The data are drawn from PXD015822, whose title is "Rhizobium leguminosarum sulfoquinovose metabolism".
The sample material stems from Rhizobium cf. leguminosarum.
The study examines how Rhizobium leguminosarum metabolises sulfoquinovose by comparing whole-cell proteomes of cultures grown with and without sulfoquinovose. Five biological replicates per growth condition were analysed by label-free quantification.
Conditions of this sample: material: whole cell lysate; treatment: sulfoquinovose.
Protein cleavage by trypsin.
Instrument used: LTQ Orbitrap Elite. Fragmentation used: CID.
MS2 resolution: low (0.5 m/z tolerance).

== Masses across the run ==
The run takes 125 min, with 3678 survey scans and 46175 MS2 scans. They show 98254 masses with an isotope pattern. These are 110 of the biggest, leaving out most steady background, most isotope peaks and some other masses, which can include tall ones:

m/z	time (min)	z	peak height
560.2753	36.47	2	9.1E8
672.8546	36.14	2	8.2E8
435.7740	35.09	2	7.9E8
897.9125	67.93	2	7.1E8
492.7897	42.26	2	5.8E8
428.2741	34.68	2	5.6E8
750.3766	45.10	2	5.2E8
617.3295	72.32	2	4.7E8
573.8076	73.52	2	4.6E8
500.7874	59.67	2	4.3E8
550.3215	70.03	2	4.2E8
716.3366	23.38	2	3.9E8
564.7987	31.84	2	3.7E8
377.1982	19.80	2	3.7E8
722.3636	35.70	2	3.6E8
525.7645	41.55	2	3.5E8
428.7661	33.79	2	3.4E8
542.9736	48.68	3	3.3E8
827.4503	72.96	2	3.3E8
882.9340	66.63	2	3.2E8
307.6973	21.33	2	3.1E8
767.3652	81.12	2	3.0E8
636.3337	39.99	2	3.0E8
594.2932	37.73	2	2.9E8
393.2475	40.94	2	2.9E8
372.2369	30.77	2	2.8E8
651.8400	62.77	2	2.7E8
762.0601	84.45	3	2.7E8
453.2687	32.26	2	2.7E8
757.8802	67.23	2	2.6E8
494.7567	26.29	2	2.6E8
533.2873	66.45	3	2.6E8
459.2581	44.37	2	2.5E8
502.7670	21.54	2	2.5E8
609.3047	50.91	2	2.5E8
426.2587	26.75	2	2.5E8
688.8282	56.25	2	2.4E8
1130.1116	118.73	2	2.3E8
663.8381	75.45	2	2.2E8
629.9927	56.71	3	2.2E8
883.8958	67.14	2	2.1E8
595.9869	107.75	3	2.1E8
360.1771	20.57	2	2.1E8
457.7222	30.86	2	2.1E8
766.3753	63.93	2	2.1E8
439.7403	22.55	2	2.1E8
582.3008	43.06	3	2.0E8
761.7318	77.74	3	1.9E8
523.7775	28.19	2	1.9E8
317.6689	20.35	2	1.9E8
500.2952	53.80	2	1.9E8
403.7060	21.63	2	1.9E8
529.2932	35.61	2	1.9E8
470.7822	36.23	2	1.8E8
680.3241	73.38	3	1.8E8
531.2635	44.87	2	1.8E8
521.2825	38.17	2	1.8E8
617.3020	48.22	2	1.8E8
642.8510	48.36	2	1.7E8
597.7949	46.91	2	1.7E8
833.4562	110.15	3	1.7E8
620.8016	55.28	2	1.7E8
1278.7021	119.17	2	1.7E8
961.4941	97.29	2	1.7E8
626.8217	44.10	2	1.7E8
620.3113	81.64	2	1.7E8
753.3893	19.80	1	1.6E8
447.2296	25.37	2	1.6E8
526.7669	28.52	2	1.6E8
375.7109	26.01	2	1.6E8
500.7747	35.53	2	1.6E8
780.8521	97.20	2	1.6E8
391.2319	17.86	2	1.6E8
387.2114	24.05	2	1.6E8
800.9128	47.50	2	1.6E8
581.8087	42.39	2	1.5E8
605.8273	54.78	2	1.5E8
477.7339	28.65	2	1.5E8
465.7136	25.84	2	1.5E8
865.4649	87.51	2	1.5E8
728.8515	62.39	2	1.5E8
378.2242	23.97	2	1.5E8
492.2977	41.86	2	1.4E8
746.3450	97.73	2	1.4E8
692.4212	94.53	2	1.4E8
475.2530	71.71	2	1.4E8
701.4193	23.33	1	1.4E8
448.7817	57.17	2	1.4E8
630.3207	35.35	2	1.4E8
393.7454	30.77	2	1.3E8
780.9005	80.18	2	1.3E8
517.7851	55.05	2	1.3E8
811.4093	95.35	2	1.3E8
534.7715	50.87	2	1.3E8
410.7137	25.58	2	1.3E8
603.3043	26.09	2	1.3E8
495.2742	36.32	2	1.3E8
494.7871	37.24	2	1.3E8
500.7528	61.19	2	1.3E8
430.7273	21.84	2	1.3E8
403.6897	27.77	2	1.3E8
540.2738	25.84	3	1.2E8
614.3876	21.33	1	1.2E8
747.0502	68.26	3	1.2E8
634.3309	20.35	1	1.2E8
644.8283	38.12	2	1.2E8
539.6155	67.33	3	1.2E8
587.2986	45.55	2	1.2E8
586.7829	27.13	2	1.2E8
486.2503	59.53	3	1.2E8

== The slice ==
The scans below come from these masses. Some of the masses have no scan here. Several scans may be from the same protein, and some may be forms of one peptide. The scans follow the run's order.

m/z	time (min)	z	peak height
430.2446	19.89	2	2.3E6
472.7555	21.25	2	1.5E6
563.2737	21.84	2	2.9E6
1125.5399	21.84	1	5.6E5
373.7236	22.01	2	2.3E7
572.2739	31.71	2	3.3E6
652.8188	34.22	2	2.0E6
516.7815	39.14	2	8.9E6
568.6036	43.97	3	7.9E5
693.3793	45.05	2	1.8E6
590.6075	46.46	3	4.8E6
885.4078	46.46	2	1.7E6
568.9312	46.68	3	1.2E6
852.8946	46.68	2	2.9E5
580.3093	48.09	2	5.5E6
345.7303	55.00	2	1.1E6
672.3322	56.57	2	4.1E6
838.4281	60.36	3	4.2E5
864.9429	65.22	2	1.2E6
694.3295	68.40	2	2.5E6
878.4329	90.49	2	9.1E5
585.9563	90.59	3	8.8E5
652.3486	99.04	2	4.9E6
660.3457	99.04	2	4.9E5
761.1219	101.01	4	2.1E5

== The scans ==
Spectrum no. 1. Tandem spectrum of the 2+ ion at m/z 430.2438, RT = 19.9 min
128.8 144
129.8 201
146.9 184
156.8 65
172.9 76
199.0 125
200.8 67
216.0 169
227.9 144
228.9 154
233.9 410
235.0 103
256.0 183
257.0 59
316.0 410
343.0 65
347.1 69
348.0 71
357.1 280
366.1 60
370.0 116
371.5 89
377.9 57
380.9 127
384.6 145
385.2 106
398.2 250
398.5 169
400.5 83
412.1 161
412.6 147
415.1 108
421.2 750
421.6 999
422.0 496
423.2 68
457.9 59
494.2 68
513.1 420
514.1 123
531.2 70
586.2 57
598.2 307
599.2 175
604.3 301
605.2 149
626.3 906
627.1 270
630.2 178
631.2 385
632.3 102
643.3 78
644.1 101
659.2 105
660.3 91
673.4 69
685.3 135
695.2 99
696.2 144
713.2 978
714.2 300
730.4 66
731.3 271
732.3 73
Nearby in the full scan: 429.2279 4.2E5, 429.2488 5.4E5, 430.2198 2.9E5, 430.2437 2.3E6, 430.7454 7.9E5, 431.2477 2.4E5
Peaks accounted for: a1 or y1-H2O 128.8; y1 146.9; y2-H2O 216.0; a2 227.9; y2 233.9; b2 256.0; y3 347.1; prec-H2O 2+ 421.2; b4 513.1; b4 isotope 514.1; y5-H2O 586.2; y5 604.3; y5 isotope 605.2; b5 626.3; b5 isotope 627.1; b6-H2O 695.2; b6-NH3 696.2; b6 713.2; b6 isotope 714.2
Top candidate: RVPC(cam)LSK (85%)

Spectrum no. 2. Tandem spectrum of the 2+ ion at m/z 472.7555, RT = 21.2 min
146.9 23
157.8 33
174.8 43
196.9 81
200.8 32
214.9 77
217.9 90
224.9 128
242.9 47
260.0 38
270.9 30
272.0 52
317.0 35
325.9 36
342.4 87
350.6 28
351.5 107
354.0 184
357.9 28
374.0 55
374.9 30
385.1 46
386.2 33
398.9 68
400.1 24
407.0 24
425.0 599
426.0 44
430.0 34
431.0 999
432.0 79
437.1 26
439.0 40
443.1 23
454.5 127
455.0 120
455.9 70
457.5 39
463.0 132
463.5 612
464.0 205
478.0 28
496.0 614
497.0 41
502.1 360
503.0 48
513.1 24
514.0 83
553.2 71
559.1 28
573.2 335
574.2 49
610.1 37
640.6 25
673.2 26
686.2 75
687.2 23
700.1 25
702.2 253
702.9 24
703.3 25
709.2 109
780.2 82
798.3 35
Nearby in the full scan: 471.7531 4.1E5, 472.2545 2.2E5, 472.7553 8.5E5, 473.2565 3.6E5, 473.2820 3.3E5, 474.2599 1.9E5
Peaks accounted for: y1 146.9; y2 217.9; b2-H2O 224.9; y3 317.0; y8 2+ 351.5; b3-H2O 354.0; y4 374.0; b4-H2O 425.0; b4-H2O isotope 426.0; y5 431.0; y5 isotope 432.0; b4 443.1; prec-H2O 2+ 463.5; b5-H2O 496.0; b5-H2O isotope 497.0; y6 502.1; y6 isotope 503.0; b5 514.0; b6-H2O 553.2; y7 573.2; y7 isotope 574.2; b7-H2O 610.1; y8 702.2; b8-H2O 709.2; b9-H2O 780.2
Top candidate: EIEAAGGVAK (99%)

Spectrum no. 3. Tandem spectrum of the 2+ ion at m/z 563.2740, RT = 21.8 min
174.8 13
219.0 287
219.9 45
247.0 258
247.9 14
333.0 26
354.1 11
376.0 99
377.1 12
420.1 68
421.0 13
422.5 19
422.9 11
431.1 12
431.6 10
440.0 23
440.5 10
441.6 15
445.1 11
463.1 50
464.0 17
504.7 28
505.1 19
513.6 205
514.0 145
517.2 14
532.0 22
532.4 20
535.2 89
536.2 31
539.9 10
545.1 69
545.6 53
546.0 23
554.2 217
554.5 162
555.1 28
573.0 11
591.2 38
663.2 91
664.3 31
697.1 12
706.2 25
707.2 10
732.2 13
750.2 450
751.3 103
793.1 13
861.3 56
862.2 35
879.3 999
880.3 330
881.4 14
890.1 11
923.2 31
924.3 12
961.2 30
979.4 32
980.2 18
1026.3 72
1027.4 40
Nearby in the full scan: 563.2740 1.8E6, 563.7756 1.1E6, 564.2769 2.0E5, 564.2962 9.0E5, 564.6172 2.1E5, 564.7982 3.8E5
Peaks accounted for: a2 219.0; b2 247.0; y3 333.0; b3 376.0; b3 isotope 377.1; y4 420.1; y4 isotope 421.0; y8 2+ 440.0; b4 463.1; b4 isotope 464.0; y9-H2O 2+ 504.7; y9 2+ 513.6; y5 535.2; y5 isotope 536.2; prec-H2O 2+ 554.2; b5 591.2; y6 663.2; y6 isotope 664.3; b6 706.2; b6 isotope 707.2; y7 750.2; y7 isotope 751.3; y8-H2O 861.3; y8 879.3; b9-H2O 961.2; b9 979.4; b9 isotope 980.2; y9 1026.3; y9 isotope 1027.4
Top candidate: VFESQDSSVK (99%)

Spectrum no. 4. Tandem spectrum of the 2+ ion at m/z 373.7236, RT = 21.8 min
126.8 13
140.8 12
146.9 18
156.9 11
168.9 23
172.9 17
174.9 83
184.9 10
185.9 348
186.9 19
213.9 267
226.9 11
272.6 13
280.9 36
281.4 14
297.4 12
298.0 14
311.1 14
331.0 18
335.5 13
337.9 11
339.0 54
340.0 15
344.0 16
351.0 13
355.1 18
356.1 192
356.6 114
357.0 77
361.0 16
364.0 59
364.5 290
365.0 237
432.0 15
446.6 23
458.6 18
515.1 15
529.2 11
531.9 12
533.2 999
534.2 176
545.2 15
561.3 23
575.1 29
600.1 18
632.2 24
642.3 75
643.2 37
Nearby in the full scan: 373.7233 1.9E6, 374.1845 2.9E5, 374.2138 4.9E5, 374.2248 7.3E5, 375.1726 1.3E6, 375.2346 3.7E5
Peaks accounted for: a2 185.9; b2 213.9; prec-H2O 2+ 364.5; y5 533.2; y5 isotope 534.2; y6 632.2
Top candidate: NVTTALK (50%)

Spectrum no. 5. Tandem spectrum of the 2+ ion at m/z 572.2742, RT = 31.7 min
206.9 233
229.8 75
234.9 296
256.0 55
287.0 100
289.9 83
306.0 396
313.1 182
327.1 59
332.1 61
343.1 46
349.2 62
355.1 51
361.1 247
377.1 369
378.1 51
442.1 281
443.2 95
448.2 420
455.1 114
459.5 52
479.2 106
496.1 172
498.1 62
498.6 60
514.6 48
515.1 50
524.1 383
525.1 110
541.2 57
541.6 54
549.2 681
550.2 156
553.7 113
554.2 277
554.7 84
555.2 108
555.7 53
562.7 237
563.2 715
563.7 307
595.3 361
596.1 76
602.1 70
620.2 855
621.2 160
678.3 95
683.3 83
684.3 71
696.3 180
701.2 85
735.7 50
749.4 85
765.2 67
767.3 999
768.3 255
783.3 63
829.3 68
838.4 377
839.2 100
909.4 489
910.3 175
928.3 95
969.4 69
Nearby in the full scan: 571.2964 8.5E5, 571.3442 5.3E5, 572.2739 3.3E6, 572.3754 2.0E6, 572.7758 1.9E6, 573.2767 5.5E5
Peaks accounted for: a2 206.9; b2 234.9; y2 289.9; b3 306.0; y3-H2O 343.1; a4 349.2; y3 361.1; b4 377.1; b4 isotope 378.1; y4 448.2; y9 2+ 455.1; b5 524.1; b5 isotope 525.1; y5 549.2; y5 isotope 550.2; prec-H2O 2+ 563.2; b6 595.3; b6 isotope 596.1; y6-H2O 602.1; y6 620.2; y6 isotope 621.2; b7-H2O 678.3; b7 696.3; b8-H2O 765.2; y7 767.3; y7 isotope 768.3; b8 783.3; y8 838.4; y8 isotope 839.2; y9 909.4; y9 isotope 910.3; b10 969.4
Top candidate: AYAAFATSADR (99%)

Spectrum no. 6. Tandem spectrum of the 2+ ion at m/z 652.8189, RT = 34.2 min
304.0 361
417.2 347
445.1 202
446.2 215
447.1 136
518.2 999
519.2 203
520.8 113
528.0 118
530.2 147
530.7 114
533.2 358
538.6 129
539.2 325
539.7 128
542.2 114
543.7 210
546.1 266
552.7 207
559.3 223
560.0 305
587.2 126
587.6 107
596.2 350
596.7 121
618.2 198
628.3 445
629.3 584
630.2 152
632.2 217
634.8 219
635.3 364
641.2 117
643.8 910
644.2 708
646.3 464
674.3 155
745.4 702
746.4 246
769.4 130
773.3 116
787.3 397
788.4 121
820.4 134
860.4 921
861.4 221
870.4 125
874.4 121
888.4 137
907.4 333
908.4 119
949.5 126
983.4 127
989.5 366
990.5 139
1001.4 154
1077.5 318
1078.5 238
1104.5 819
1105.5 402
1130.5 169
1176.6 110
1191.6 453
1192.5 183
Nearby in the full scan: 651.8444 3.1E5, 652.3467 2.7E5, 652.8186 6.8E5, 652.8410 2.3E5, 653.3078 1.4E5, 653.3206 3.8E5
Peaks accounted for: y2 304.0; y3 417.2; b4 445.1; y4 518.2; y4 isotope 519.2; b5-H2O 542.2; y9 2+ 552.7; b5 560.0; y10 2+ 596.2; b6-H2O 641.2; prec-H2O 2+ 643.8; y5 646.3; y6 745.4; y6 isotope 746.4; b7-H2O 769.4; b7 787.3; b7 isotope 788.4; y7 860.4; y7 isotope 861.4; b8-H2O 870.4; b8 888.4; b9-H2O 983.4; y8 989.5; y8 isotope 990.5; b9 1001.4; y9 1104.5; y9 isotope 1105.5; b10 1130.5; y10 1191.6; y10 isotope 1192.5
Top candidate: ISDEDVQTIER (99%)

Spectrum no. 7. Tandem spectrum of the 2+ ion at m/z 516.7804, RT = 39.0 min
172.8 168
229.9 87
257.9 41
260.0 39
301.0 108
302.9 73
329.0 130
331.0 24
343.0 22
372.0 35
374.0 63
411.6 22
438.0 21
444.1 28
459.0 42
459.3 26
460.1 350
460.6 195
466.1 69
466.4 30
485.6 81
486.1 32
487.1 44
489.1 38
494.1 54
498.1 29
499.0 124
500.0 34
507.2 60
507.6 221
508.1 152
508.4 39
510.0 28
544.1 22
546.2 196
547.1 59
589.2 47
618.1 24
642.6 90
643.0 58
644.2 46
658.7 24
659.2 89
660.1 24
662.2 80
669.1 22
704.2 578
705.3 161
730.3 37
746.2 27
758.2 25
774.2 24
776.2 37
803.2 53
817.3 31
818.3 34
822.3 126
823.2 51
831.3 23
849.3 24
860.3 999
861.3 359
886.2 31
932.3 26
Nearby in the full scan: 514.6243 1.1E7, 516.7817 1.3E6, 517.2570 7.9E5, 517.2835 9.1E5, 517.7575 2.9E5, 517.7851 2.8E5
Peaks accounted for: b2 172.8; b3 229.9; y2 260.0; a4 301.0; b4 329.0; b5 444.1; y4 460.1; y9 2+ 466.1; prec-H2O 2+ 507.6; y5 589.2; y6 704.2; y6 isotope 705.3; y7 803.2; y8 860.3; y8 isotope 861.3; b9 886.2
Top candidate: TAGVDESILK (95%)

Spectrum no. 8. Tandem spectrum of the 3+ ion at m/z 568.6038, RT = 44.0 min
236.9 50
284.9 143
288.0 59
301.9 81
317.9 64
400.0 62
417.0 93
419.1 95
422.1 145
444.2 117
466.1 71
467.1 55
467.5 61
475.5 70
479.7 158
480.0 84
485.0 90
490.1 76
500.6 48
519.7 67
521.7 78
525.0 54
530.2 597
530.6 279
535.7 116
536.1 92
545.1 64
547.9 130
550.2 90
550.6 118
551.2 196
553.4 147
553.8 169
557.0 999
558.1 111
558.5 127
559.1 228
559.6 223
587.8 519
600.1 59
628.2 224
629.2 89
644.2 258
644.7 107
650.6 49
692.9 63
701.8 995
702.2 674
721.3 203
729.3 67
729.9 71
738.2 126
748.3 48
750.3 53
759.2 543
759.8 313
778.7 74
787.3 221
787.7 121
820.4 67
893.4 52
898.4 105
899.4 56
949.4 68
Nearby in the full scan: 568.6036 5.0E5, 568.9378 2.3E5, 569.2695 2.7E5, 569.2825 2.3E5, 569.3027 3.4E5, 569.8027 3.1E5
Peaks accounted for: y8 2+ 480.0; y9 2+ 530.6; y5 558.5; y10 2+ 587.8; y11 2+ 644.7; y12 2+ 701.8; y13 2+ 759.2
Top candidate: WDDLDTDRENGVIR (99%)

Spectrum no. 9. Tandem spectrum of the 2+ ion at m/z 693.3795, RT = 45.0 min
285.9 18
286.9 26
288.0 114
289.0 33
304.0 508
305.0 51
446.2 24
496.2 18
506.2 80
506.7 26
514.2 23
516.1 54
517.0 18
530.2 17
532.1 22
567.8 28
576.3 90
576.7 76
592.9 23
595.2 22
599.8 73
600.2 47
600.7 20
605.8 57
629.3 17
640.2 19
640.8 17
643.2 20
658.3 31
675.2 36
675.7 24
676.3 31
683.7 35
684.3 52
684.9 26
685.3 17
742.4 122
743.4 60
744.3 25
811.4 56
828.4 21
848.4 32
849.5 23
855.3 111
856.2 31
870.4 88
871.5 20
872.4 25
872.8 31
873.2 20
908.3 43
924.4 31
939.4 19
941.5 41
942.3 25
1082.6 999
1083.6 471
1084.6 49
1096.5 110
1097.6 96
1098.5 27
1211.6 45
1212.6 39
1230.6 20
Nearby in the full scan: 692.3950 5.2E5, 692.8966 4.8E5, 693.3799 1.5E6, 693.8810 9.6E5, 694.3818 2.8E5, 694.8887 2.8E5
Peaks accounted for: y2 or a3 304.0; y4 516.1; y4 isotope 517.0; y10 2+ 576.3; y7-NH3 811.4; y7 828.4; b8 870.4; b8 isotope 871.5; y8-NH3 924.4; y8 941.5; b10 1082.6; b10 isotope 1083.6; b11 1211.6; b11 isotope 1212.6
Top candidate: AYPLLGVRPDER (80%)

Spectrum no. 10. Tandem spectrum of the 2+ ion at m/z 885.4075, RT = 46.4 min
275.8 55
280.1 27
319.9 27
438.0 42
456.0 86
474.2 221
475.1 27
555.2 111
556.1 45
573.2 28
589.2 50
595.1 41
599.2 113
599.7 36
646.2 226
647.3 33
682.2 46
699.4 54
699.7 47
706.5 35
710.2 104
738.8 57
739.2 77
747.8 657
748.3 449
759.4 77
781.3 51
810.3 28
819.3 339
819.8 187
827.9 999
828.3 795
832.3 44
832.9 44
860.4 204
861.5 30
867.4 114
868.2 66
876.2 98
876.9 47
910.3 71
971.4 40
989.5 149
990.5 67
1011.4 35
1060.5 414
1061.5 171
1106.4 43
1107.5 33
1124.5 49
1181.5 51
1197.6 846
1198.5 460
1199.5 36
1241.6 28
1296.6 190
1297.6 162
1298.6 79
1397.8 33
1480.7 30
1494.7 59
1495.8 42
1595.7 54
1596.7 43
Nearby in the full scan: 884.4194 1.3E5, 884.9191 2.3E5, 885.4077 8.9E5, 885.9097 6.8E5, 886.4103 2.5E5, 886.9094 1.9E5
Peaks accounted for: b4-H2O or b8 2+ 456.0; b4 or y4 474.2; b5-H2O 555.2; b5 573.2; y5 589.2; y11 2+ 599.2; y6 646.2; y6 isotope 647.3; a6 682.2; y13 2+ 699.4; b6 710.2; y14 2+ 747.8; y7 759.4; b7 781.3; y15 2+ 827.9; y8 860.4; y8 isotope 861.5; prec-H2O 2+ 876.2; b8 910.3; y9-H2O 971.4; y9 989.5; y9 isotope 990.5; b9 1011.4; y10 1060.5; y10 isotope 1061.5; b10-H2O 1106.4; b10-H2O isotope 1107.5; b10 1124.5; b11 1181.5; y11 1197.6; y11 isotope 1198.5; y12 1296.6; y12 isotope 1297.6; y13 1397.8; b14 1480.7; y14 1494.7; y14 isotope 1495.8; b15 1595.7; b15 isotope 1596.7
Top candidate: DC(cam)PTVHAETLGDAIDR (99%)

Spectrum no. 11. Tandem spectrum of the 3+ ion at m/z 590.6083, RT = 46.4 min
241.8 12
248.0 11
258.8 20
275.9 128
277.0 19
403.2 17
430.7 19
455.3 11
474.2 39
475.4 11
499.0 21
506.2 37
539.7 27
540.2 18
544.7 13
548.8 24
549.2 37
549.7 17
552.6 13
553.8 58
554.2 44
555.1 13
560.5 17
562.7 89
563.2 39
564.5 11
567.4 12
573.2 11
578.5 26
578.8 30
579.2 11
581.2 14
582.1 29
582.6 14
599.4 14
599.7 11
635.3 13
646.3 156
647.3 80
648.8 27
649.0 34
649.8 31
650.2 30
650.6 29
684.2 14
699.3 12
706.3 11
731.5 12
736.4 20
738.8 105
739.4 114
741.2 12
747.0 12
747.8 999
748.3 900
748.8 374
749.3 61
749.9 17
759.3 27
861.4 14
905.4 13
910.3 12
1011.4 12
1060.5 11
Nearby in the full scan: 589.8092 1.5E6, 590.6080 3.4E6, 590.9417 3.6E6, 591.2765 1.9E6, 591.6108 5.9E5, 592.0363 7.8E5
Same neutral mass as scan 10, at another charge and at about the same time. Shared peaks include scan 10's y6, y7 and y14 2+.
Peaks accounted for: b2 275.9; y14 3+ 499.0; b9 2+ 506.2; b10-H2O 2+ 553.8; b10 2+ 562.7; y6 646.3; y6 isotope 647.3; y14-H2O 2+ 738.8; y14 2+ 747.8; y7 759.3
Top candidate: DC(cam)PTVHAETLGDAIDR (99%)

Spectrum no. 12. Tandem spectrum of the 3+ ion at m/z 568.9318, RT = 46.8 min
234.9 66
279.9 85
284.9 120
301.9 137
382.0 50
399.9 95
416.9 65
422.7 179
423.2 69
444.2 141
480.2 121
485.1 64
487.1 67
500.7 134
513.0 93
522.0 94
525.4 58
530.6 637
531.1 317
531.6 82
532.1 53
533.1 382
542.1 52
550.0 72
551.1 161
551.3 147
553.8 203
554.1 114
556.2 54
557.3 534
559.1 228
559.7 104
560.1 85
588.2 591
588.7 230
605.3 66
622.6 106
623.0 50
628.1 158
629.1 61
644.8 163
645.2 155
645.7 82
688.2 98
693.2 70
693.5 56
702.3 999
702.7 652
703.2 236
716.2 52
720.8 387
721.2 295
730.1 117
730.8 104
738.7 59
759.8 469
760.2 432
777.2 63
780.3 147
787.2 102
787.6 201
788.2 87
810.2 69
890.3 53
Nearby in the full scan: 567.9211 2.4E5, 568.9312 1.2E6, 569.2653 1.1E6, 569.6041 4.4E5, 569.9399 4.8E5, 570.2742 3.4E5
Relative to scan 8, this peptide measures about 0.98 Da heavier. Shared peaks include that scan's y8 2+, y9 2+, y10 2+, y11 2+ and y12 2+.
Peaks accounted for: b2 301.9; b3 416.9; y7 2+ 422.7; y4 444.2; y8 2+ 480.2; y9 2+ 530.6; y5-NH3 542.1; y5 559.1; y10 2+ 588.2; y11 2+ 644.8; b5 645.2; y6 688.2; y12-H2O 2+ 693.2; y12 2+ 702.3; y13 2+ 759.8
Top candidate: WDDLDTDREN(deam)GVIR (98%)

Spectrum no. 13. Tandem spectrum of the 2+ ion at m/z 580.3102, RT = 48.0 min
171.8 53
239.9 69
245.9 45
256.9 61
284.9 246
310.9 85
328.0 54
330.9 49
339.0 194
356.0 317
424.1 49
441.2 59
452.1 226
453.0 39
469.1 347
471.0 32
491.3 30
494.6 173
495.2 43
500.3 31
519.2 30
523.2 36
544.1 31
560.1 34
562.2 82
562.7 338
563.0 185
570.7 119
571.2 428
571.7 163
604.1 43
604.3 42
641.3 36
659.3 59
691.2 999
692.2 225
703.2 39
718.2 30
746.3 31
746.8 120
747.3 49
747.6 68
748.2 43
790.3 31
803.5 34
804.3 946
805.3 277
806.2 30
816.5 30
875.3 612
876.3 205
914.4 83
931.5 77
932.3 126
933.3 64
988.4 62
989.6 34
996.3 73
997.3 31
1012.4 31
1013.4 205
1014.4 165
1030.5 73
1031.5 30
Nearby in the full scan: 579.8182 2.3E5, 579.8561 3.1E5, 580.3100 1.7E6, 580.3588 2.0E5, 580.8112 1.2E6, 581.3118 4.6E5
Peaks accounted for: y2 245.9; b3 284.9; a4 328.0; b4-NH3 339.0; b4 356.0; b5-NH3 452.1; b5-NH3 isotope 453.0; b5 469.1; y9 2+ 494.6; y4 519.2; prec-H2O 2+ 571.2; b7 641.3; y6 691.2; y6 isotope 692.2; y7 804.3; y7 isotope 805.3; y8 875.3; y8 isotope 876.3; b9 914.4; y9 988.4; y9 isotope 989.6; b10-NH3 996.3; b10-NH3 isotope 997.3; b10 1013.4; b10 isotope 1014.4
Top candidate: GNLAIDGC(cam)IVK (99%)

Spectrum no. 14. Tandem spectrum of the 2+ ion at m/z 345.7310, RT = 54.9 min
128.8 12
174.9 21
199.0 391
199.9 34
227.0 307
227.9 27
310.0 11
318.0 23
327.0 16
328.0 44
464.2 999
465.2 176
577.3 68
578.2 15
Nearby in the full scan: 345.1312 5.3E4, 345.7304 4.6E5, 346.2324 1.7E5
Peaks accounted for: nothing assigned
Top candidate: unassigned

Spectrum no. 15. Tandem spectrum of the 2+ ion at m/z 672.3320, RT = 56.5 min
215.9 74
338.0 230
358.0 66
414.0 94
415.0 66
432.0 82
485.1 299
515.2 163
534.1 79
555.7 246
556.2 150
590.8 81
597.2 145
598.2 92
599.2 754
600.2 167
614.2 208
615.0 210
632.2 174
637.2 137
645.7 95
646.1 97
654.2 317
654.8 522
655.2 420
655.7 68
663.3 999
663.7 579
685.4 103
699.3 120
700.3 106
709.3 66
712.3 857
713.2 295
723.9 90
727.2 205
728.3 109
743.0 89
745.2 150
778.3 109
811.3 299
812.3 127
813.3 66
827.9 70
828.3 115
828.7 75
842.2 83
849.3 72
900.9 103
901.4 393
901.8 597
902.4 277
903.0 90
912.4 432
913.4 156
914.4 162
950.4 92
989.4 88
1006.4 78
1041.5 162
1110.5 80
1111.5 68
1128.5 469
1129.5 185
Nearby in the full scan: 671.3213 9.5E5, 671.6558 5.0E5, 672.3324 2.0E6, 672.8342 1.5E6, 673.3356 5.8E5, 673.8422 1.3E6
Peaks accounted for: y2 338.0; b4-H2O 414.0; b4 432.0; y3 485.1; b5-H2O 515.2; y4 599.2; y4 isotope 600.2; b6-H2O 614.2; b6 632.2; prec-H2O 2+ 663.3; y5 712.3; y5 isotope 713.2; b7-H2O 727.2; b7 745.2; y6 811.3; y6 isotope 812.3; b8-NH3 842.2; y7 912.4; y7 isotope 913.4; b9-NH3 989.4; b9 1006.4; y8 1041.5; y9-H2O 1110.5; y9 1128.5; y9 isotope 1129.5
Top candidate: TNSETVLNFYR (99%)

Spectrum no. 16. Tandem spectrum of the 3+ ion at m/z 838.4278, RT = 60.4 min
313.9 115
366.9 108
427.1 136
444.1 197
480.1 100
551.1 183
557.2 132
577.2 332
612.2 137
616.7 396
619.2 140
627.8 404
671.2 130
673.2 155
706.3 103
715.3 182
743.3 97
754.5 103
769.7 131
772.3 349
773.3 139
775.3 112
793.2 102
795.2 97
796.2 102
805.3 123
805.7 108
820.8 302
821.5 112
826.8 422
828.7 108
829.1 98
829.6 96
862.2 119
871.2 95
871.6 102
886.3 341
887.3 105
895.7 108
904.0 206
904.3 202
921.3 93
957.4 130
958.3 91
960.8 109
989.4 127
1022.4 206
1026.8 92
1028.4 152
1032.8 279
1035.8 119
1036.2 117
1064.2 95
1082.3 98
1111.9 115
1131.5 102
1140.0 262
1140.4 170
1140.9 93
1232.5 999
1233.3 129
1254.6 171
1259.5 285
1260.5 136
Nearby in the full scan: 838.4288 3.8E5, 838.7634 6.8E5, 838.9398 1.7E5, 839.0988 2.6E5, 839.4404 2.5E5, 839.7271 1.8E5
Peaks accounted for: y4-NH3 427.1; y4 444.1; y5 557.2; y13 2+ 627.8; y14 2+ 671.2; y7 715.3; b16 2+ 743.3; y8 772.3; y8 isotope 773.3; y16 2+ 775.3; b18-H2O 2+ 805.3; b19 2+ 871.6; y9 886.3; y9 isotope 887.3; y19 2+ 904.0; y10 957.4; y10 isotope 958.3; y21 2+ 989.4; y11 1028.4; y25 2+ 1140.0; y13 1254.6; b14 1259.5; b14 isotope 1260.5
Top candidate: FSGGTSGLSIGHASPEAANGGTIGLVR (99%)

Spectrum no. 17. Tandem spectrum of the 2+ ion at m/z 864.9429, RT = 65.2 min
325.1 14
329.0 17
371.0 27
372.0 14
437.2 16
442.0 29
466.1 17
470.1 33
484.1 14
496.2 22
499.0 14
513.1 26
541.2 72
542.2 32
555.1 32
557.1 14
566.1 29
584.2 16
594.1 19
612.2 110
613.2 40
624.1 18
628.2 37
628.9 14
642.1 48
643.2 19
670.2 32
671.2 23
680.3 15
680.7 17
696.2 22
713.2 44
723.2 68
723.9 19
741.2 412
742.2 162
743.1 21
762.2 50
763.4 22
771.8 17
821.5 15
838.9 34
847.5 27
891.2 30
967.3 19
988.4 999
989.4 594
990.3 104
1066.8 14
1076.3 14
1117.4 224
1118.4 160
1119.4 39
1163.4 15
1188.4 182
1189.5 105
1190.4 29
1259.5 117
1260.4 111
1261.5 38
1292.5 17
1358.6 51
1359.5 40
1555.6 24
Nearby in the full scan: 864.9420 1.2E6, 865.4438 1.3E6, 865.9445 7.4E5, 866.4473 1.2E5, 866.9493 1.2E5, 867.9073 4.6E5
Peaks accounted for: a4 442.0; b4 470.1; b5 541.2; b5 isotope 542.2; b6-H2O 594.1; b6 612.2; b6 isotope 613.2; y6-NH3 628.2; a7 713.2; b7-H2O 723.2; b7 741.2; y9 988.4; y9 isotope 989.4; y10 1117.4; y10 isotope 1118.4; y11 1188.4; y11 isotope 1189.5; y12 1259.5; y12 isotope 1260.4
Top candidate: DQLLAAEVEDDGGRIK (35%)

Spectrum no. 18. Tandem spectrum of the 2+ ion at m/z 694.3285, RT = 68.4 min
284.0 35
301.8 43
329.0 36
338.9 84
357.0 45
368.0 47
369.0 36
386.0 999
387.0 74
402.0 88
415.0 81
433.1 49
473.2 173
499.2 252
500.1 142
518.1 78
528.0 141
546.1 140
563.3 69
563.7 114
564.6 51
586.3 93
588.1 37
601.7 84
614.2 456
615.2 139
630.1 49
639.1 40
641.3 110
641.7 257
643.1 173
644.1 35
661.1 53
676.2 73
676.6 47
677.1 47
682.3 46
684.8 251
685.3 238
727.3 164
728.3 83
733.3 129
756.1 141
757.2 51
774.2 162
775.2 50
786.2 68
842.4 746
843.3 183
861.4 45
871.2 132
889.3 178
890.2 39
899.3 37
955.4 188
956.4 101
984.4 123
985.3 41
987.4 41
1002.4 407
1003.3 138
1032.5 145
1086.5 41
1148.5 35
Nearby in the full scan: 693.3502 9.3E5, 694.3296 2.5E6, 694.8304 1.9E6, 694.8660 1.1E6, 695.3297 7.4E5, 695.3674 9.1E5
Peaks accounted for: b3-H2O 284.0; b3 301.8; y3-H2O 368.0; y3 386.0; y3 isotope 387.0; b4-H2O 415.0; b4 433.1; y4 499.2; a5 518.1; b5-H2O 528.0; b5 546.1; y10 2+ 601.7; y5 614.2; y5 isotope 615.2; b6-H2O 643.1; b6 661.1; prec-H2O 2+ 685.3; y6 727.3; y6 isotope 728.3; b7-H2O 756.1; b7-H2O isotope 757.2; b7 774.2; b7 isotope 775.2; y7 842.4; y7 isotope 843.3; b8-H2O 871.2; b8 889.3; b8 isotope 890.2; y8 955.4; y8 isotope 956.4; b9-H2O 984.4; b9-H2O isotope 985.3; b9 1002.4; b9 isotope 1003.3; y9 1086.5
Top candidate: EGDMIDIDIPNR (99%)

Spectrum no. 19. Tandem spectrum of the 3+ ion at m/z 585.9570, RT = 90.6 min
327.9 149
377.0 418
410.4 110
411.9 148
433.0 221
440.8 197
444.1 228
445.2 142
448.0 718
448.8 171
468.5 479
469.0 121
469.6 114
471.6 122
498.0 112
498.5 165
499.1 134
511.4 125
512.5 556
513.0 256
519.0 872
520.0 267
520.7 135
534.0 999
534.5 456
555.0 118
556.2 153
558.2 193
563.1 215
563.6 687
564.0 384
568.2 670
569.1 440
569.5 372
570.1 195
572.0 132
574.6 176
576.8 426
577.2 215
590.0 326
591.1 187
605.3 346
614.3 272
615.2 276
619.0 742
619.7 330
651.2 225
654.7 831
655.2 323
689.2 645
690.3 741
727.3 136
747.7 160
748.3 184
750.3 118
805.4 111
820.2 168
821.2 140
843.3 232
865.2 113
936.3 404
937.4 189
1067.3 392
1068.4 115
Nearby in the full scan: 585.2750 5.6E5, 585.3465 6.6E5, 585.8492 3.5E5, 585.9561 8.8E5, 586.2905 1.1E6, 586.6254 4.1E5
Peaks accounted for: y3 377.0; y8 2+ 410.4; b8 2+ 433.0; y4 448.0; b9 2+ 468.5; y5 519.0; y5 isotope 520.0; b10 2+ 534.0; b11-H2O 2+ 574.6; y6 590.0; b12 2+ 619.0; b6 651.2; b13 2+ 654.7; y7 689.2; b14 2+ 690.3; b15 2+ 747.7; b7 750.3; b16 2+ 805.4; y8 820.2; b8 865.2; b9 936.3; b9 isotope 937.4; b10 1067.3; b10 isotope 1068.4
Top candidate: THALDLVDAMVAAADDK (99%)

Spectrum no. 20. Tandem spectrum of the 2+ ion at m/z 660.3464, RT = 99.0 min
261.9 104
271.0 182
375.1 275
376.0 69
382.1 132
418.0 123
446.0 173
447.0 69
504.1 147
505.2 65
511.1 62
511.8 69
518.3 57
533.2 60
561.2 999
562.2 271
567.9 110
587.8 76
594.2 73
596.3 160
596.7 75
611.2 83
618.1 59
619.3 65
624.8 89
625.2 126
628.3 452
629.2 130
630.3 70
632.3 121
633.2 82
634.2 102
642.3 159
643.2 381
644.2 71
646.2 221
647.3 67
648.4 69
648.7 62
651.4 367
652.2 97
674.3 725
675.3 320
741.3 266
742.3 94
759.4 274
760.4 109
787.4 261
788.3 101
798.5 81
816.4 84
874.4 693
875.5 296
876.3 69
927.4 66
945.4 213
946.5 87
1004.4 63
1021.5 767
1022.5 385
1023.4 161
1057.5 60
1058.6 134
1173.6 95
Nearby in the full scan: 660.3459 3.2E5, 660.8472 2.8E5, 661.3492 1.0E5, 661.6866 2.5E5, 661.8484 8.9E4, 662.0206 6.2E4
Peaks accounted for: y3 375.1; y3 isotope 376.0; b5 446.0; b5 isotope 447.0; y4 504.1; y9 2+ 511.1; b6 533.2; y5 561.2; y5 isotope 562.2; y10 2+ 567.9; y11 2+ 596.3; a7 618.1; y12 2+ 625.2; b7-H2O 628.3; b7-H2O isotope 629.2; b7 646.2; b7 isotope 647.3; prec-H2O 2+ 651.4; y6 674.3; y6 isotope 675.3; b8-H2O 741.3; b8-H2O isotope 742.3; b8 759.4; b8 isotope 760.4; y7 787.4; y7 isotope 788.3; b9 816.4; y8 874.4; y8 isotope 875.5; b10-H2O 927.4; b10 945.4; b10 isotope 946.5; y9-NH3 1004.4; y9 1021.5; y9 isotope 1022.5; b11 1058.6; b12 or y11-H2O 1173.6
Top candidate: AGGIM(ox)SILGELDK (99%)

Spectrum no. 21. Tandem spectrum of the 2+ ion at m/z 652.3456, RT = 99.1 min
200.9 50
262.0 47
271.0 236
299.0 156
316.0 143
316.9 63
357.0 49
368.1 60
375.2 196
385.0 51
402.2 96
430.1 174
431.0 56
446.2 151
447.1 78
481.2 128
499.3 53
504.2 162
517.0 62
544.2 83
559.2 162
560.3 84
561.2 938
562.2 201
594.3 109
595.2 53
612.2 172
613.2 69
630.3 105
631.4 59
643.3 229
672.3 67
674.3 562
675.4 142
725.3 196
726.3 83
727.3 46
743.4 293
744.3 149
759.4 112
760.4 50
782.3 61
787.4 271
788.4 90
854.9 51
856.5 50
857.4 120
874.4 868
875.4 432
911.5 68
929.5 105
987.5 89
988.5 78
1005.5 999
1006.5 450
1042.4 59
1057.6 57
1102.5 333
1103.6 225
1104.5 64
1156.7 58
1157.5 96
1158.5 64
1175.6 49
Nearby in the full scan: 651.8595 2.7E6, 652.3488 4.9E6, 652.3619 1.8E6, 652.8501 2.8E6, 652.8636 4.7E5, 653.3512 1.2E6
Relative to scan 20, this peptide measures about 16.00 Da lighter. Recurring here: that scan's y3, y4, y5, y6, y7 and y8. Shifted by that mass: scan 20's b5 to 430.1, b6 to 517.0, b7 to 630.3, b8 to 743.4, b10 to 929.5.
Peaks accounted for: y2 262.0; b4 299.0; y3-H2O 357.0; y3 375.2; a5 402.2; b5 430.1; b5 isotope 431.0; b6-H2O 499.3; y4 504.2; b6 517.0; y5-NH3 544.2; y5 561.2; y5 isotope 562.2; b7-H2O 612.2; b7-H2O isotope 613.2; b7 630.3; prec-H2O 2+ 643.3; y6 674.3; y6 isotope 675.4; b8-H2O 725.3; b8-H2O isotope 726.3; b8 743.4; b8 isotope 744.3; b9-H2O 782.3; y7 787.4; y7 isotope 788.4; y8-H2O 856.5; y8-NH3 857.4; y8 874.4; y8 isotope 875.4; b10-H2O 911.5; b10 929.5; y9-H2O 987.5; y9 1005.5; y9 isotope 1006.5; b11 1042.4; b12 1157.5; y11 1175.6
Top candidate: AGGIMSILGELDK (90%)

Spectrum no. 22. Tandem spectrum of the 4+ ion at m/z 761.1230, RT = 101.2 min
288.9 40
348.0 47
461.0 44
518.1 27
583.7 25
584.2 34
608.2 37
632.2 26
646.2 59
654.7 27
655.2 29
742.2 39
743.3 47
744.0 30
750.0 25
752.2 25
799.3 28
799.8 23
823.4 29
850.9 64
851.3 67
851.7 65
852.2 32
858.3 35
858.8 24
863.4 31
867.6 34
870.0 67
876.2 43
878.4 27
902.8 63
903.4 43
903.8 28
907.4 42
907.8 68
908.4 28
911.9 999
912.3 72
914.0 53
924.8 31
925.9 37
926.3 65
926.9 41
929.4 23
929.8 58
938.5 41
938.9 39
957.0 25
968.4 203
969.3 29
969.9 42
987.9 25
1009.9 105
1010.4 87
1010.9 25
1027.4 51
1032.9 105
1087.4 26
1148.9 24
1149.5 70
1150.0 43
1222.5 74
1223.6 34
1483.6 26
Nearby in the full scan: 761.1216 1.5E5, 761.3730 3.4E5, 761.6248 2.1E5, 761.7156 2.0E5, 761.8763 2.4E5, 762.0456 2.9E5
Peaks accounted for: y4 518.1; y15 2+ 867.6; y25 3+ 911.9; y17 2+ 938.5
Top candidate: THALDLVDAMVAAADDKISDEDVQTIER (90%)

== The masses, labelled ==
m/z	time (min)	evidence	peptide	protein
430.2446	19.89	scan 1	RVPC(cam)LSK	ilvD
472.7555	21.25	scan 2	EIEAAGGVAK	ilvD
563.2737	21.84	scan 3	VFESQDSSVK	ilvD
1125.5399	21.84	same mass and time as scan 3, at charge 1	VFESQDSSVK	ilvD
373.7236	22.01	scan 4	NVTTALK (uncertain)	ilvD, if the peptide is right
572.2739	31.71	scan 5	AYAAFATSADR	ilvD
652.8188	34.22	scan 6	ISDEDVQTIER	ilvD
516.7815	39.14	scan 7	TAGVDESILK	ilvD
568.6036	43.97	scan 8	WDDLDTDRENGVIR	ilvD
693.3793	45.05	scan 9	AYPLLGVRPDER (uncertain)	-
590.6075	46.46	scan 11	DC(cam)PTVHAETLGDAIDR	ilvD
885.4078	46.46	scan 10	DC(cam)PTVHAETLGDAIDR	ilvD
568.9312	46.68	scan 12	WDDLDTDREN(deam)GVIR	ilvD
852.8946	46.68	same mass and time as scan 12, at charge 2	WDDLDTDREN(deam)GVIR	ilvD
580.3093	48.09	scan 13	GNLAIDGC(cam)IVK	ilvD
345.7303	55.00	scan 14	no label	-
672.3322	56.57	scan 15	TNSETVLNFYR	a variant or close relative of ilvD
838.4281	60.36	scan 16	FSGGTSGLSIGHASPEAANGGTIGLVR	ilvD
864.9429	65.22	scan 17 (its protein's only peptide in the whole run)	DQLLAAEVEDDGGRIK (only a guess)	DNA mismatch repair protein MutT (A0A1L3ZAI2), if the peptide is right (rests on one peptide)
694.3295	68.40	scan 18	EGDMIDIDIPNR	ilvD
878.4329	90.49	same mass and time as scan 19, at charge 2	THALDLVDAMVAAADDK	ilvD
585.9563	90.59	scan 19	THALDLVDAMVAAADDK	ilvD
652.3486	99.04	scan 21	AGGIMSILGELDK	ilvD
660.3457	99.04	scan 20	AGGIM(ox)SILGELDK	ilvD
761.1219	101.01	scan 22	THALDLVDAMVAAADDKISDEDVQTIER	ilvD

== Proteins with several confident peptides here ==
- Scans 1, 2, 3, 5, 6, 7, 8, 10, 11, 12, 13, 15, 16, 18, 19, 20, 21 and 22: 15 peptides of Dihydroxy-acid dehydratase (ilvD, A0A8I2H245, Rhizobium leguminosarum) or of its close relatives. Scan 4 may belong here too.